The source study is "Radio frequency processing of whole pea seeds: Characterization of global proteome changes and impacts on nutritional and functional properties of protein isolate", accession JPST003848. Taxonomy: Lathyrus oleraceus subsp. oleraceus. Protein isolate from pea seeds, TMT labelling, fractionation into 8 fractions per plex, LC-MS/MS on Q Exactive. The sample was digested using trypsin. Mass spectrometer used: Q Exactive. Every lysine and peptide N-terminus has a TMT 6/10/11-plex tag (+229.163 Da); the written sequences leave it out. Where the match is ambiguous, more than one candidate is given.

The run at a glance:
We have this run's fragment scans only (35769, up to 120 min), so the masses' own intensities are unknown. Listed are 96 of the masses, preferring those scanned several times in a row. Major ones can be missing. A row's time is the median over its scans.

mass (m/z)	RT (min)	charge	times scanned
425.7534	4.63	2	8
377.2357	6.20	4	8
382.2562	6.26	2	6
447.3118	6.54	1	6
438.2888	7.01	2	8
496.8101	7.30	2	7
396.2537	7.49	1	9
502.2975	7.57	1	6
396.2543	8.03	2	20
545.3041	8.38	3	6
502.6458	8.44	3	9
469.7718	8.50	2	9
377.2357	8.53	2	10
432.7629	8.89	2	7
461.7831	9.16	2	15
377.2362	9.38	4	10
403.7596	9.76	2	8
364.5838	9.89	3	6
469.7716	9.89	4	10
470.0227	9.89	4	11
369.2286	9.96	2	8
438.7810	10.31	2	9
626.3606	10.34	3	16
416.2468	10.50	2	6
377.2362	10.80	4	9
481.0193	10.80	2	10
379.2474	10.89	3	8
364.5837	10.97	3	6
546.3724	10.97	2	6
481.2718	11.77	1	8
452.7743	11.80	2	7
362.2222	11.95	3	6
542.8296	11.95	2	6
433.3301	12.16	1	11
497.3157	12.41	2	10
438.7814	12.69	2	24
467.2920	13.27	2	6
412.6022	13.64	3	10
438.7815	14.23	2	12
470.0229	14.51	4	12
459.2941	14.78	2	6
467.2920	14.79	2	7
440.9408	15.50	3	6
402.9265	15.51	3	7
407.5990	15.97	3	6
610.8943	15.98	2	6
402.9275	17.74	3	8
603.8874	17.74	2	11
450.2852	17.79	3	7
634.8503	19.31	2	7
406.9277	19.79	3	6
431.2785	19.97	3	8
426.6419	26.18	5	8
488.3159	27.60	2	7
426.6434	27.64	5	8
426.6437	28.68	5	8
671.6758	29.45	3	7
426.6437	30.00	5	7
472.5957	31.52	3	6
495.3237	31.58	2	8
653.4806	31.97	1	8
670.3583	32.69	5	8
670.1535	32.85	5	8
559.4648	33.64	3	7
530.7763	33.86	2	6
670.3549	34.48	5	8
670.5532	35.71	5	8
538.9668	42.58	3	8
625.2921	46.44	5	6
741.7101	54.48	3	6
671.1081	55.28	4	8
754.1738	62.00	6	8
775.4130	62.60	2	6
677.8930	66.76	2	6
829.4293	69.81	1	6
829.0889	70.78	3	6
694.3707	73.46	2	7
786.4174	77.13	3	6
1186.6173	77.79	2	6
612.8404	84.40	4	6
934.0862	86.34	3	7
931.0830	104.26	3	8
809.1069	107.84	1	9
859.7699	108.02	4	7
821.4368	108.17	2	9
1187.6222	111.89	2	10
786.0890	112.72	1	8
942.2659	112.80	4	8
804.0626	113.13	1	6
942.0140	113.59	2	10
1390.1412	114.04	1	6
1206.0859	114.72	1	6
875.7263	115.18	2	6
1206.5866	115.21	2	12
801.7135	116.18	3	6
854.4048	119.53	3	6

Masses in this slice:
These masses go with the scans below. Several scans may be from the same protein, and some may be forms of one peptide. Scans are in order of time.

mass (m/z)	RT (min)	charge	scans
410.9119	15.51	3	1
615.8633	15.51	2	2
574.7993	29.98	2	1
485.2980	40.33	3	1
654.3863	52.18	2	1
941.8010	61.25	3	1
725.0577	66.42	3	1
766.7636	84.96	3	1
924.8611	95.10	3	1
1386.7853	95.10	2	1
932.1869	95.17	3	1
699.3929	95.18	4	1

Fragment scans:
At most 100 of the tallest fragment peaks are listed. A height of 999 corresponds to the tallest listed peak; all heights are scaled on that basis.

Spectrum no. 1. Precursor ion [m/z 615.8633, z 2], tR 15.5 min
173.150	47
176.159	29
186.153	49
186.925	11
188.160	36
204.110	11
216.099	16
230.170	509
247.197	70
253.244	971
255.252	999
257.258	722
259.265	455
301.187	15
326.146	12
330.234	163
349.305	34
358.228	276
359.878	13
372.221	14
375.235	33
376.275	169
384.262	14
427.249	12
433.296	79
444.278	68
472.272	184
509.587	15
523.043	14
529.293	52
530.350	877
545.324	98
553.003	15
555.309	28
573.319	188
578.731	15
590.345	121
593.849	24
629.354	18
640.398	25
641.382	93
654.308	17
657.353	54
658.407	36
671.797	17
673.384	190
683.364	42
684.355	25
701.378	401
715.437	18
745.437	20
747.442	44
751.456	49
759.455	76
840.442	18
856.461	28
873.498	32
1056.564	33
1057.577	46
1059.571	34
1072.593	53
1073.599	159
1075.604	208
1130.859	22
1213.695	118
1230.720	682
Labelled peaks:
* 376.275 = y1
* 433.296 = y2
* 530.350 = y3
* 658.407 = y4
* 759.455 = y5
* 873.498 = y6
* 358.228 = b1
* 472.272 = b2
* 573.319 = b3
* 701.378 = b4
* 640.398 = y4-H2O
* 641.382 = y4-NH3
* 555.309 = b3-H2O
* 683.364 = b4-H2O
* 684.355 = b4-NH3
* 330.234 = a1
* 444.278 = a2
* 545.324 = a3
* 673.384 = a4
* 1230.720 = prec
* 230.170 = cleaved tag
Possible identities:
* QNTQPGK - 99%
Protein: Glucose and ribitol dehydrogenase (KIW84_064039, A0A9D5A5M3)

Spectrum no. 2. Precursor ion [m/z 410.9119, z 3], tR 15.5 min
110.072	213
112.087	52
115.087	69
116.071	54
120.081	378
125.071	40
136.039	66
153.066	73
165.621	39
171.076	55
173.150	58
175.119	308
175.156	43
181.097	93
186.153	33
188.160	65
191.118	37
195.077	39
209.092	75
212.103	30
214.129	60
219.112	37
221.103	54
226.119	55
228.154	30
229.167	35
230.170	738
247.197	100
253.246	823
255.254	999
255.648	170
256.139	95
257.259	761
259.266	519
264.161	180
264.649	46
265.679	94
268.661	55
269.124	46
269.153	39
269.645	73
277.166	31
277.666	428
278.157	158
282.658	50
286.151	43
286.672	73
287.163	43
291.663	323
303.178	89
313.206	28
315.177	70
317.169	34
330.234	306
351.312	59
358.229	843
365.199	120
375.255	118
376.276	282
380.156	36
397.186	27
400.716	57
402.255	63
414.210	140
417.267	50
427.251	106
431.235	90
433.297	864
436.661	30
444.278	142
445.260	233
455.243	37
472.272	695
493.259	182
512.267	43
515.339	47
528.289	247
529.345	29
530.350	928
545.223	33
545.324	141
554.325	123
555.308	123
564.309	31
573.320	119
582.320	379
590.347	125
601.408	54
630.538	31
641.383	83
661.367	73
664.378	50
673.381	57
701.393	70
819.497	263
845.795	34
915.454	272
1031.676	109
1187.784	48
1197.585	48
Same neutral mass as scan 1, in a different charge state and at about the same time. Recurring here: that scan's b1, b2, b3, y1, y2 and y3.
Labelled peaks:
* 376.276 = y1
* 433.297 = y2
* 530.350 = y3
* 265.679 = y3++
* 358.229 = b1
* 472.272 = b2
* 573.320 = b3
* 641.383 = y4-NH3
* 455.243 = b2-NH3
* 555.308 = b3-H2O
* 330.234 = a1
* 444.278 = a2
* 545.324 = a3
* 230.170 = cleaved tag
Possible identities:
* QNTQPGK - 95%
Protein: Glucose and ribitol dehydrogenase (KIW84_064039, A0A9D5A5M3)
Likely interfering peptide: QSHFADAQPQQR, charge 4, m/z 411.21; its peaks: y1 175.119, y2 303.178, y3 431.235, b2 445.260, y4 528.289, b3 582.320, b6 915.454

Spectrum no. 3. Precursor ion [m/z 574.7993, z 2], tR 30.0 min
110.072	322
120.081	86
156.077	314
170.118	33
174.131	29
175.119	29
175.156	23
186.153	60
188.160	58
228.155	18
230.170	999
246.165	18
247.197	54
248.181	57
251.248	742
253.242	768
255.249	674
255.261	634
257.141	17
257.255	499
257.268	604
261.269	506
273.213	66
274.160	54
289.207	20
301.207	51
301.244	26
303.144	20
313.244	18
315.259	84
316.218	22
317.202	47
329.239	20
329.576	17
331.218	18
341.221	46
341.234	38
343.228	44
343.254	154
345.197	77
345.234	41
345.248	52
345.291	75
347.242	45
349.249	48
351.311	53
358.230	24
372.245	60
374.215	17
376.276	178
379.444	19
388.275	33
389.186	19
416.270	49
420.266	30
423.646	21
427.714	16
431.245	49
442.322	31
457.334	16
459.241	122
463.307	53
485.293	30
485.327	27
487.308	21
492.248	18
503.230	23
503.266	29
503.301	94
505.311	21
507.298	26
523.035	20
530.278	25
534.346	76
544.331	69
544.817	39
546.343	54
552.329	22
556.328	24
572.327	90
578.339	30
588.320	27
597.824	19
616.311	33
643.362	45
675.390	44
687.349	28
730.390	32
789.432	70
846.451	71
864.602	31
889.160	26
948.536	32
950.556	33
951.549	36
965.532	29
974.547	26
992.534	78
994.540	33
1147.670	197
Labelled peaks:
* 156.077 = y1
* 303.144 = y2
* 317.202 = b1
* 416.270 = b2
* 503.301 = b3
* 675.390 = b5
* 789.432 = b7
* 846.451 = b8
* 485.293 = b3-H2O
* 556.328 = b4-H2O
* 289.207 = a1
* 388.275 = a2
* 110.072 = imm(H)
* 120.081 = imm(F)
* 230.170 = cleaved tag
Possible identities:
* SVSATGGGFH - 90%
Protein: Sucrose transport protein 1-like protein (SUT1, Q9XHL6)

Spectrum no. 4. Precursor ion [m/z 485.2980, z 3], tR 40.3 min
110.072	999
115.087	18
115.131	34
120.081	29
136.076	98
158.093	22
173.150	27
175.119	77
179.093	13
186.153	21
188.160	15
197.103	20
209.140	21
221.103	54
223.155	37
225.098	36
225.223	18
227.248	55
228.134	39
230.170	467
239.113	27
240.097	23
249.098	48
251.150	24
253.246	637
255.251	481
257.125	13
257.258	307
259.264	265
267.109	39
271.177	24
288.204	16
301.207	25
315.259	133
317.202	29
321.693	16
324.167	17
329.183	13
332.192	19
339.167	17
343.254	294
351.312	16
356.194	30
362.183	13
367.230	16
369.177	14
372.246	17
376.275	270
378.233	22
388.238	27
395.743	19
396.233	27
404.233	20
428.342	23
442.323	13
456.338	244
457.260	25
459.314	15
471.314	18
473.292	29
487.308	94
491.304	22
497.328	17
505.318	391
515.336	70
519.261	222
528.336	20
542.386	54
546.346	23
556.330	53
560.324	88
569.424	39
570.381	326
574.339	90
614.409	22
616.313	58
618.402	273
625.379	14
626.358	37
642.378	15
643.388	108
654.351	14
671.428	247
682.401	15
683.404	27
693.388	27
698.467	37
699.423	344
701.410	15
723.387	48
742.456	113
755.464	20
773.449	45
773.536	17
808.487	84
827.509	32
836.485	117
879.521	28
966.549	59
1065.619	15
Labelled peaks:
* 376.275 = y1
* 505.318 = y2
* 618.402 = y3
* 755.464 = y4
* 378.233 = y4++
* 343.254 = b1
* 456.338 = b2
* 570.381 = b3
* 699.423 = b4
* 836.485 = b5
* 487.308 = y2-H2O
* 682.401 = b4-NH3
* 315.259 = a1
* 428.342 = a2
* 542.386 = a3
* 671.428 = a4
* 808.487 = a5
* 223.155 = internal-HL-CO
* 228.134 = internal-IN
* 239.113 = internal-EH-CO
* 249.098 = internal-EH-H2O
* 251.150 = internal-HL
* 267.109 = internal-EH
* 110.072 = imm(H)
* 230.170 = cleaved tag
Possible identities:
* IINEHLEK - 99%
Protein: Methylenetetrahydrofolate reductase (KIW84_063214, A0A9D5A4J3)

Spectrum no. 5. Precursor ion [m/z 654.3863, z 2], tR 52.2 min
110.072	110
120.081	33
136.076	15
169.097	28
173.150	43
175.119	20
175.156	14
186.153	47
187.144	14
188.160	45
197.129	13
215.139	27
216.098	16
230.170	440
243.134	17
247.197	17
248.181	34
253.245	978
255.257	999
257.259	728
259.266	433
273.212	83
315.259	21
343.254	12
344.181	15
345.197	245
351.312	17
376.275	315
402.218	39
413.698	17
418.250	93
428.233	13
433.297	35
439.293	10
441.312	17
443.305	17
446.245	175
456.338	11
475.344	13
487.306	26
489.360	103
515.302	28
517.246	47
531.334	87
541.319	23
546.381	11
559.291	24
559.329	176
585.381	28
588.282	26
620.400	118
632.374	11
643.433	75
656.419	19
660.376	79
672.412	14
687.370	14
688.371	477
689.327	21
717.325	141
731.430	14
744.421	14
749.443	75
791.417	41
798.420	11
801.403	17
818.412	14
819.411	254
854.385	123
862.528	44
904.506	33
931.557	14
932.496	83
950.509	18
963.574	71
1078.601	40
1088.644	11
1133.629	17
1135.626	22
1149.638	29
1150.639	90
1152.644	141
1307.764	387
Labelled peaks:
* 376.275 = y1
* 489.360 = y2
* 620.400 = y3
* 749.443 = y4
* 862.528 = y5
* 963.574 = y6
* 345.197 = b1
* 446.245 = b2
* 559.329 = b3
* 688.371 = b4
* 819.411 = b5
* 932.496 = b6
* 731.430 = y4-H2O
* 428.233 = b2-H2O
* 541.319 = b3-H2O
* 801.403 = b5-H2O
* 418.250 = a2
* 531.334 = a3
* 660.376 = a4
* 791.417 = a5
* 904.506 = a6
* 1307.764 = prec
* 344.181 = internal-TLE
* 230.170 = cleaved tag
Possible identities:
* DTLEMIK - 99%
Protein: Glucose and ribitol dehydrogenase (KIW84_064039, A0A9D5A5M3)

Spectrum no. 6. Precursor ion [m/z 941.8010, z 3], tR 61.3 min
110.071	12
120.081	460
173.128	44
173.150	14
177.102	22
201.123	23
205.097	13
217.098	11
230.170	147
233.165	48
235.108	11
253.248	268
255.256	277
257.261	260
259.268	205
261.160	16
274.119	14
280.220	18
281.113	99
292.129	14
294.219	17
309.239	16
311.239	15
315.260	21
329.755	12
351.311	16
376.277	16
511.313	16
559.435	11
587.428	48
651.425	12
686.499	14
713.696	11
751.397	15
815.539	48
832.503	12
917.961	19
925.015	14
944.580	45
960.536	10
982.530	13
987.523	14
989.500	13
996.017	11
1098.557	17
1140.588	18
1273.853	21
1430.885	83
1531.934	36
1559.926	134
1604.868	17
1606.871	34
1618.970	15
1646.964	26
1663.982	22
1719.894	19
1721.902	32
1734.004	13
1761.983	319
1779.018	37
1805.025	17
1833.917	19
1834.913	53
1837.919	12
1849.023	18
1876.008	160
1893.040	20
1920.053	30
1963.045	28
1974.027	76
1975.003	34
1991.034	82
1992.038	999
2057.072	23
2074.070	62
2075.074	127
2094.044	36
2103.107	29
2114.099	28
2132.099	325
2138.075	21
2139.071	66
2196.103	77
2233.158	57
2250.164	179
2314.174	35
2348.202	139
Labelled peaks:
* 281.113 = y2
* 587.428 = b1
* 294.219 = b1++
* 686.499 = b2
* 815.539 = b3
* 944.580 = b4
* 651.425 = b5++
* 1430.885 = b6
* 1559.926 = b7
* 1646.964 = b8
* 1761.983 = b9
* 1992.038 = b11
* 2139.071 = b12
* 2196.103 = b13
* 1098.557 = b13++
* 1974.027 = b11-H2O
* 1975.003 = b11-NH3
* 987.523 = b11-H2O++
* 2075.074 = b12-CH4SO
* 2132.099 = b13-CH4SO
* 559.435 = a1
* 1531.934 = a7
* 1618.970 = a8
* 173.128 = internal-SL-CO
* 177.102 = internal-GF-CO
* 201.123 = internal-SL
* 205.097 = internal-GF
* 217.098 = internal-FS-H2O
* 233.165 = internal-LF-CO
* 235.108 = internal-FS
* 261.160 = internal-LF
* 274.119 = internal-GFS-H2O
* 292.129 = internal-GFS
* 120.081 = imm(F)
* 230.170 = cleaved tag
Possible identities:
* KVEEKEESDDDM(ox)GFSLFD - 99%
Protein: Uncharacterized protein (KIW84_057178, A0A9D5AMG1)

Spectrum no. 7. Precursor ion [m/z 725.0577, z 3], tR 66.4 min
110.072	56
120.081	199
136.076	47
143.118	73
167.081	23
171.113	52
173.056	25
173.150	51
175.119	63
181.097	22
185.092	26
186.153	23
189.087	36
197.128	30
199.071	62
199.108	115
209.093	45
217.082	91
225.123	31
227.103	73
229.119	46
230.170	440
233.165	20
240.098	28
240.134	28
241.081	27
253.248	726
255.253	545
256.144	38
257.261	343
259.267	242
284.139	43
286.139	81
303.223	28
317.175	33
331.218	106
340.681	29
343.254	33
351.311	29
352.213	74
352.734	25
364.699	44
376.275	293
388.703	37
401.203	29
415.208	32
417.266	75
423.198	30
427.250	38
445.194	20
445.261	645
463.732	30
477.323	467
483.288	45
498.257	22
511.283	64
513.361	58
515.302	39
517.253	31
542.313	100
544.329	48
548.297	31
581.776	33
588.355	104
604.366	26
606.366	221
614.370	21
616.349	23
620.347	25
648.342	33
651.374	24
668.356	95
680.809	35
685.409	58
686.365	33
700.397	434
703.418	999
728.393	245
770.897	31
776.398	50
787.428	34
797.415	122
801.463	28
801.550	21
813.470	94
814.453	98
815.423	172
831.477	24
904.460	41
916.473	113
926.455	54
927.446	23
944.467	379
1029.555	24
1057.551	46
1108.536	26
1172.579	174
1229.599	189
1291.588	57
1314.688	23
Labelled peaks:
* 376.275 = y1
* 477.323 = y2
* 606.366 = y3
* 703.418 = y4
* 352.213 = y4++
* 831.477 = y5
* 331.218 = b1
* 445.261 = b2
* 542.313 = b3
* 728.393 = b4
* 815.423 = b5
* 944.467 = b6
* 1057.551 = b7
* 1172.579 = b8
* 1229.599 = b9
* 588.355 = y3-H2O
* 685.409 = y4-H2O
* 813.470 = y5-H2O
* 814.453 = y5-NH3
* 427.250 = b2-H2O
* 797.415 = b5-H2O
* 926.455 = b6-H2O
* 927.446 = b6-NH3
* 303.223 = a1
* 417.266 = a2
* 700.397 = a4
* 787.428 = a5
* 916.473 = a6
* 1029.555 = a7
* 143.118 = internal-GL-CO
* 171.113 = internal-GL
* 173.056 = internal-DG
* 189.087 = internal-SE-CO
* 199.071 = internal-SE-H2O
* 199.108 = internal-PE-CO
* 209.093 = internal-PE-H2O
* 217.082 = internal-SE
* 227.103 = internal-PE
* 229.119 = internal-LD
* 256.144 = internal-PW-CO
* 284.139 = internal-PW
* 286.139 = internal-LDG
* 445.194 = internal-SELD
* 230.170 = cleaved tag
Possible identities:
* TNPWSELDGLQPETK - 99%
Protein: Methylenetetrahydrofolate reductase (KIW84_063214, A0A9D5A4J3)

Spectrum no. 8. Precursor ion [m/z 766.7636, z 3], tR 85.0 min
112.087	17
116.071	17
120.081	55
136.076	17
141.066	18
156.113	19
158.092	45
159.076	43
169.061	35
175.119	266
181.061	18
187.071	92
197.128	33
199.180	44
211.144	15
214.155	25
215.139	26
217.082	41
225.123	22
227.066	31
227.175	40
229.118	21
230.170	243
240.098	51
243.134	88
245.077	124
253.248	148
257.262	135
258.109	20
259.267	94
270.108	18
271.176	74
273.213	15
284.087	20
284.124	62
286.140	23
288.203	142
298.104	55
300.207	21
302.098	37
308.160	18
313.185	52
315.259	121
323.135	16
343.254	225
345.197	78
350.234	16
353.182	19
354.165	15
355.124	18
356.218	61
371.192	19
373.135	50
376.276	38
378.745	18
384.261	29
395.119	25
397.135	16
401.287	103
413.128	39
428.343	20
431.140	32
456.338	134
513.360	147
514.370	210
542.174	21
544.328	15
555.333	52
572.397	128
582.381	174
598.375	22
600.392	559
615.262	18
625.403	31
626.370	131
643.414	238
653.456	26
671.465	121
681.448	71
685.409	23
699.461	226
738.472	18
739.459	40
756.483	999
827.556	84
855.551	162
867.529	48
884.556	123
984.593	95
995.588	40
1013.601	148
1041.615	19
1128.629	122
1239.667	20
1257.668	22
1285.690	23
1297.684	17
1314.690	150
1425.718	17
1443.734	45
Labelled peaks:
* 175.119 = y1
* 288.203 = y2
* 401.287 = y3
* 514.370 = y4
* 643.414 = y5
* 884.556 = y7
* 1013.601 = y8
* 1128.629 = y9
* 1257.668 = y10
* 1314.690 = y11
* 1443.734 = y12
* 343.254 = b1
* 456.338 = b2
* 513.360 = b3
* 600.392 = b4
* 699.461 = b5
* 756.483 = b6
* 855.551 = b7
* 984.593 = b8
* 1041.615 = b9
* 1285.690 = b11
* 158.092 = y1-NH3
* 271.176 = y2-NH3
* 384.261 = y3-NH3
* 625.403 = y5-H2O
* 867.529 = y7-NH3
* 995.588 = y8-H2O
* 1239.667 = y10-H2O
* 1425.718 = y12-H2O
* 582.381 = b4-H2O
* 681.448 = b5-H2O
* 738.472 = b6-H2O
* 315.259 = a1
* 428.343 = a2
* 572.397 = a4
* 671.465 = a5
* 827.556 = a7
* 159.076 = internal-EG-CO
* 169.061 = internal-EG-H2O
* 187.071 = internal-EG
* 199.180 = internal-LL-CO
* 215.139 = internal-IE-CO
* 217.082 = internal-ED-CO
* 225.123 = internal-IE-H2O
* 227.066 = internal-ED-H2O
* 227.175 = internal-LL
* 229.118 = internal-VE
* 240.098 = internal-EQ-H2O
* 243.134 = internal-IE
* 245.077 = internal-ED
* 258.109 = internal-EQ
* 284.087 = internal-GED-H2O
* 286.140 = internal-GVE
* 302.098 = internal-GED
* 353.182 = internal-EQI-H2O
* 355.124 = internal-DEQ-H2O
* 356.218 = internal-IEL
* 371.192 = internal-EQI
* 373.135 = internal-DEQ
* 431.140 = internal-EGED
* 112.087 = imm(R-NH3)
* 230.170 = cleaved tag
Possible identities:
* ILGSVGVEGEDEQIELLLR - 99%
Protein: a variant or close relative of Uncharacterized protein (KIW84_057178, A0A9D5AMG1)

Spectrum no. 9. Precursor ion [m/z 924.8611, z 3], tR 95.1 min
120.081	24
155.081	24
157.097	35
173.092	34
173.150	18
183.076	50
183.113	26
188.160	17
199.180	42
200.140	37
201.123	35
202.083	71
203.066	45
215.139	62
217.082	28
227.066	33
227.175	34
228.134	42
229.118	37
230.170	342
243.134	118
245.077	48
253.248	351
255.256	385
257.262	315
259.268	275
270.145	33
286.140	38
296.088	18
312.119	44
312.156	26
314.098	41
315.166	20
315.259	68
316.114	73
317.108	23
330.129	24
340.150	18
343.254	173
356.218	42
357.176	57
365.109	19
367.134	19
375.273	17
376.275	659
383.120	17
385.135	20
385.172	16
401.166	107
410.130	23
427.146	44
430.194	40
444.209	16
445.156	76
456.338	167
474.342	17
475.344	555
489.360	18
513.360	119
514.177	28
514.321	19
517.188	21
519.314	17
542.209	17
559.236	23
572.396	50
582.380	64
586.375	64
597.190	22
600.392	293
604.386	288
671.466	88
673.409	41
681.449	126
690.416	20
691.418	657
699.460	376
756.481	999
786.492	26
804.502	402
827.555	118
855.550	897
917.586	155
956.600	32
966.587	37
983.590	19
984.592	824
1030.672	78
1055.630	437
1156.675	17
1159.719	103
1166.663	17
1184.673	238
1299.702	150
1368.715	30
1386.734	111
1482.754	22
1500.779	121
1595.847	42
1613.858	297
Labelled peaks:
* 376.275 = y1
* 475.344 = y2
* 604.386 = y3
* 691.418 = y4
* 804.502 = y5
* 917.586 = y6
* 1030.672 = y7
* 1159.719 = y8
* 343.254 = b1
* 456.338 = b2
* 513.360 = b3
* 600.392 = b4
* 699.460 = b5
* 756.481 = b6
* 855.550 = b7
* 984.592 = b8
* 1055.630 = b9
* 1184.673 = b10
* 1299.702 = b11
* 1386.734 = b12
* 1500.779 = b13
* 1613.858 = b14
* 586.375 = y3-H2O
* 673.409 = y4-H2O
* 786.492 = y5-H2O
* 582.380 = b4-H2O
* 681.449 = b5-H2O
* 966.587 = b8-H2O
* 1166.663 = b10-H2O
* 1368.715 = b12-H2O
* 1482.754 = b13-H2O
* 1595.847 = b14-H2O
* 315.259 = a1
* 572.396 = a4
* 671.466 = a5
* 827.555 = a7
* 956.600 = a8
* 1156.675 = a10
* 157.097 = internal-VG
* 183.113 = internal-LS-H2O
* 199.180 = internal-LL-CO
* 200.140 = internal-NI-CO
* 201.123 = internal-LS
* 202.083 = internal-SN
* 203.066 = internal-DS
* 215.139 = internal-IE-CO
* 217.082 = internal-SE
* 227.066 = internal-ED-H2O
* 227.175 = internal-LL
* 228.134 = internal-NI
* 229.118 = internal-VE
* 243.134 = internal-IE
* 245.077 = internal-ED
* 286.140 = internal-GVE
* 312.119 = internal-EAE-H2O
* 315.166 = internal-SNI
* 316.114 = internal-AED
* 317.108 = internal-DSN
* 330.129 = internal-EAE
* 356.218 = internal-IEL
* 357.176 = internal-NIE
* 430.194 = internal-DSNI
* 444.209 = internal-SNIE
* 445.156 = internal-EAED
* 230.170 = cleaved tag
Possible identities:
* ILGSVGVEAEDSNIELLLSEVK - 99%
Protein: Uncharacterized protein (KIW84_057178, A0A9D5AMG1)

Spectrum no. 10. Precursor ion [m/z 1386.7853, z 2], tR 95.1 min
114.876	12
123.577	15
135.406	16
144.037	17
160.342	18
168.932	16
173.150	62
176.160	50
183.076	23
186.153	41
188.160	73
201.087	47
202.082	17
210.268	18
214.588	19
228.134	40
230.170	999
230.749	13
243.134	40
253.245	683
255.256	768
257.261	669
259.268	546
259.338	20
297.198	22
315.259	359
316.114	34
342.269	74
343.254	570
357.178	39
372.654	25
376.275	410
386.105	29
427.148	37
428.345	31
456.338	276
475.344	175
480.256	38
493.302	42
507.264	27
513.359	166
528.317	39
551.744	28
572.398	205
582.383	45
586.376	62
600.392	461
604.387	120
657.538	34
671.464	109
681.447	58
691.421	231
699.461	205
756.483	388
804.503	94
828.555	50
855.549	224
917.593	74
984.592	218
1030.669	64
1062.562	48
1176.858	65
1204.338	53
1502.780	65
The same neutral mass as scan 9, in a different charge state and at about the same time. Recurring here: scan 9's b8, y1, y2, y3, y4, y5, y6 and y7.
Labelled peaks:
* 376.275 = y1
* 475.344 = y2
* 604.387 = y3
* 691.421 = y4
* 804.503 = y5
* 917.593 = y6
* 1030.669 = y7
* 343.254 = b1
* 456.338 = b2
* 513.359 = b3
* 600.392 = b4
* 699.461 = b5
* 756.483 = b6
* 855.549 = b7
* 984.592 = b8
* 586.376 = y3-H2O
* 582.383 = b4-H2O
* 681.447 = b5-H2O
* 315.259 = a1
* 428.345 = a2
* 572.398 = a4
* 671.464 = a5
* 183.076 = internal-EA-H2O
* 201.087 = internal-EA
* 202.082 = internal-SN
* 228.134 = internal-NI
* 243.134 = internal-IE
* 316.114 = internal-AED
* 357.178 = internal-NIE
* 230.170 = cleaved tag
Possible identities:
* ILGSVGVEAEDSNIELLLSEVK - 99%
Protein: Uncharacterized protein (KIW84_057178, A0A9D5AMG1)

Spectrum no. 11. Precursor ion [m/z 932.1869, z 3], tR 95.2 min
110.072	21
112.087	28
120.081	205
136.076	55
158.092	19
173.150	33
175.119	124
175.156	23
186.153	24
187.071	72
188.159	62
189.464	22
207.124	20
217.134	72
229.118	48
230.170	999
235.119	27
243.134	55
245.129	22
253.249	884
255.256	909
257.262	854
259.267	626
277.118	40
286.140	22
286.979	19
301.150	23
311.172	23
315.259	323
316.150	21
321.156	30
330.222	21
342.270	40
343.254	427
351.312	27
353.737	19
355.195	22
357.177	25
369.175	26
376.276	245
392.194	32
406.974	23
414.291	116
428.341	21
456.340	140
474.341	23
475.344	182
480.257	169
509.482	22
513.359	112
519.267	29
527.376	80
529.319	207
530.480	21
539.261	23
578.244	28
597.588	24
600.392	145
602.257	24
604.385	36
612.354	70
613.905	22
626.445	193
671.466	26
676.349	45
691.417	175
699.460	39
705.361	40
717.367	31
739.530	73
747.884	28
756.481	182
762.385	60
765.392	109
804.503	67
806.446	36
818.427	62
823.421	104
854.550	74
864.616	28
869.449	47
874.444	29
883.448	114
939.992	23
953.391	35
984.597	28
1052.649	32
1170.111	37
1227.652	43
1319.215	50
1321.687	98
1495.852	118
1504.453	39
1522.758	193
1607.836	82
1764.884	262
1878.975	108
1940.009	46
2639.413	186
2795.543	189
Compared with scan 9, the neutral mass is about 21.98 Da heavier. Recurring here: scan 9's b5, b6, b8, y1, y2, y3, y4 and y5. Shifted by that mass: scan 9's b11 to 1321.687, b13 to 1522.758.
Labelled peaks:
* 376.276 = y1
* 475.344 = y2
* 604.385 = y3
* 691.417 = y4
* 804.503 = y5
* 1940.009 = y15
* 1170.111 = y20++
* 343.254 = b1
* 456.340 = b2
* 513.359 = b3
* 600.392 = b4
* 699.460 = b5
* 756.481 = b6
* 984.597 = b8
* 1321.687 = b11
* 1522.758 = b13
* 1764.884 = b15
* 315.259 = a1
* 428.341 = a2
* 671.466 = a5
* 286.140 = internal-GVE
* 301.150 = internal-GSVG
* 316.150 = internal-SEV
* 357.177 = internal-NIE
* 230.170 = cleaved tag
Possible identities:
* ILGSVGVEAEDSNIELLLSEVK with a sodium ion in place of a proton (+21.982 Da) (unlocalised) - 90%
Protein: Uncharacterized protein (KIW84_057178, A0A9D5AMG1)

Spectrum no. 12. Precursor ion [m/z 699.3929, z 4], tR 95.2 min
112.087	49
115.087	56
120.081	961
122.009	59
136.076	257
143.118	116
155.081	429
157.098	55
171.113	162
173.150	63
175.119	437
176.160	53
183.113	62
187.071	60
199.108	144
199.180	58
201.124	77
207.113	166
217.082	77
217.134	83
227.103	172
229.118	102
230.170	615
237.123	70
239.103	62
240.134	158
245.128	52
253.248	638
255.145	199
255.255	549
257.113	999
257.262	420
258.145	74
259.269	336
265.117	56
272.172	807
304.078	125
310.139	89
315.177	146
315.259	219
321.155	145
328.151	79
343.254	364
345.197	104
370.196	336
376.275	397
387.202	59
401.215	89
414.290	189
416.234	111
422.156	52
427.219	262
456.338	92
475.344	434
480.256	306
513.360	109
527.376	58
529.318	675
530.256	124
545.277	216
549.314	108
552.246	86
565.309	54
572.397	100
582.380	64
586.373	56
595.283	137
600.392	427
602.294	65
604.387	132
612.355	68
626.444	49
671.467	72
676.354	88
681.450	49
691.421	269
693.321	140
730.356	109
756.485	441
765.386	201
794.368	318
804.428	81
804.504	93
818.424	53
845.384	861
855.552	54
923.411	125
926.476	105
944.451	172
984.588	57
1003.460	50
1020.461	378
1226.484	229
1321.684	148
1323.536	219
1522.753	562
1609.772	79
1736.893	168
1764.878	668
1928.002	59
Same neutral mass as scan 11, in a different charge state and at about the same time. The peaks in common include scan 11's b11, b13, b15, y1, y2, y3, y4 and y5.
Labelled peaks:
* 376.275 = y1
* 475.344 = y2
* 604.387 = y3
* 691.421 = y4
* 804.504 = y5
* 343.254 = b1
* 456.338 = b2
* 513.360 = b3
* 600.392 = b4
* 756.485 = b6
* 855.552 = b7
* 984.588 = b8
* 1321.684 = b11
* 1522.753 = b13
* 1764.878 = b15
* 586.373 = y3-H2O
* 582.380 = b4-H2O
* 681.450 = b5-H2O
* 315.259 = a1
* 572.397 = a4
* 1736.893 = a15
* 240.134 = internal-LGS-H2O
* 258.145 = internal-LGS
* 230.170 = cleaved tag
Possible identities:
* ILGSVGVEAEDSNIELLLSEVK and a sodium ion in place of a proton (+21.982 Da), position not fixed by the fragments - 90%
Protein: Uncharacterized protein (KIW84_057178, A0A9D5AMG1)

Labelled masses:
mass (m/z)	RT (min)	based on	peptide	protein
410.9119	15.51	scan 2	QNTQPGK	Glucose and ribitol dehydrogenase (A0A9D5A5M3)
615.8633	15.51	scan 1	QNTQPGK	Glucose and ribitol dehydrogenase (A0A9D5A5M3)
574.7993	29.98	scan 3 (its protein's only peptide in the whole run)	SVSATGGGFH	SUT1 (rests on one peptide)
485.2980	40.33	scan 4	IINEHLEK	Methylenetetrahydrofolate reductase (A0A9D5A4J3)
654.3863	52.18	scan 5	DTLEMIK	Glucose and ribitol dehydrogenase (A0A9D5A5M3)
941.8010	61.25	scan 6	KVEEKEESDDDM(ox)GFSLFD	Uncharacterized protein (A0A9D5AMG1)
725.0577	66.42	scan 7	TNPWSELDGLQPETK	Methylenetetrahydrofolate reductase (A0A9D5A4J3)
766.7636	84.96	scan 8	ILGSVGVEGEDEQIELLLR	a variant or close relative of Uncharacterized protein (A0A9D5AMG1)
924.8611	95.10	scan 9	ILGSVGVEAEDSNIELLLSEVK	Uncharacterized protein (A0A9D5AMG1)
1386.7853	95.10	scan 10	ILGSVGVEAEDSNIELLLSEVK	Uncharacterized protein (A0A9D5AMG1)
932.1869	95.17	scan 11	ILGSVGVEAEDSNIELLLSEVK and a sodium ion in place of a proton (+21.982 Da), position not fixed by the fragments	Uncharacterized protein (A0A9D5AMG1)
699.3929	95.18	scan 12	ILGSVGVEAEDSNIELLLSEVK with a sodium ion in place of a proton (+21.982 Da); the site is not settled	Uncharacterized protein (A0A9D5AMG1)

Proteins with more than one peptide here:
- Scans 1, 2 and 5: 2 peptides of Glucose and ribitol dehydrogenase (KIW84_064039, A0A9D5A5M3). These scans cover residues 117-123 and 188-194 of its 397 residues.
- Scans 4 and 7: 2 peptides of Methylenetetrahydrofolate reductase (KIW84_063214, A0A9D5A4J3). These scans cover residues 409-431 of its 595 residues.
- Scans 6, 8, 9, 10, 11 and 12: 3 peptides of Uncharacterized protein (KIW84_057178, A0A9D5AMG1) or of its close relatives.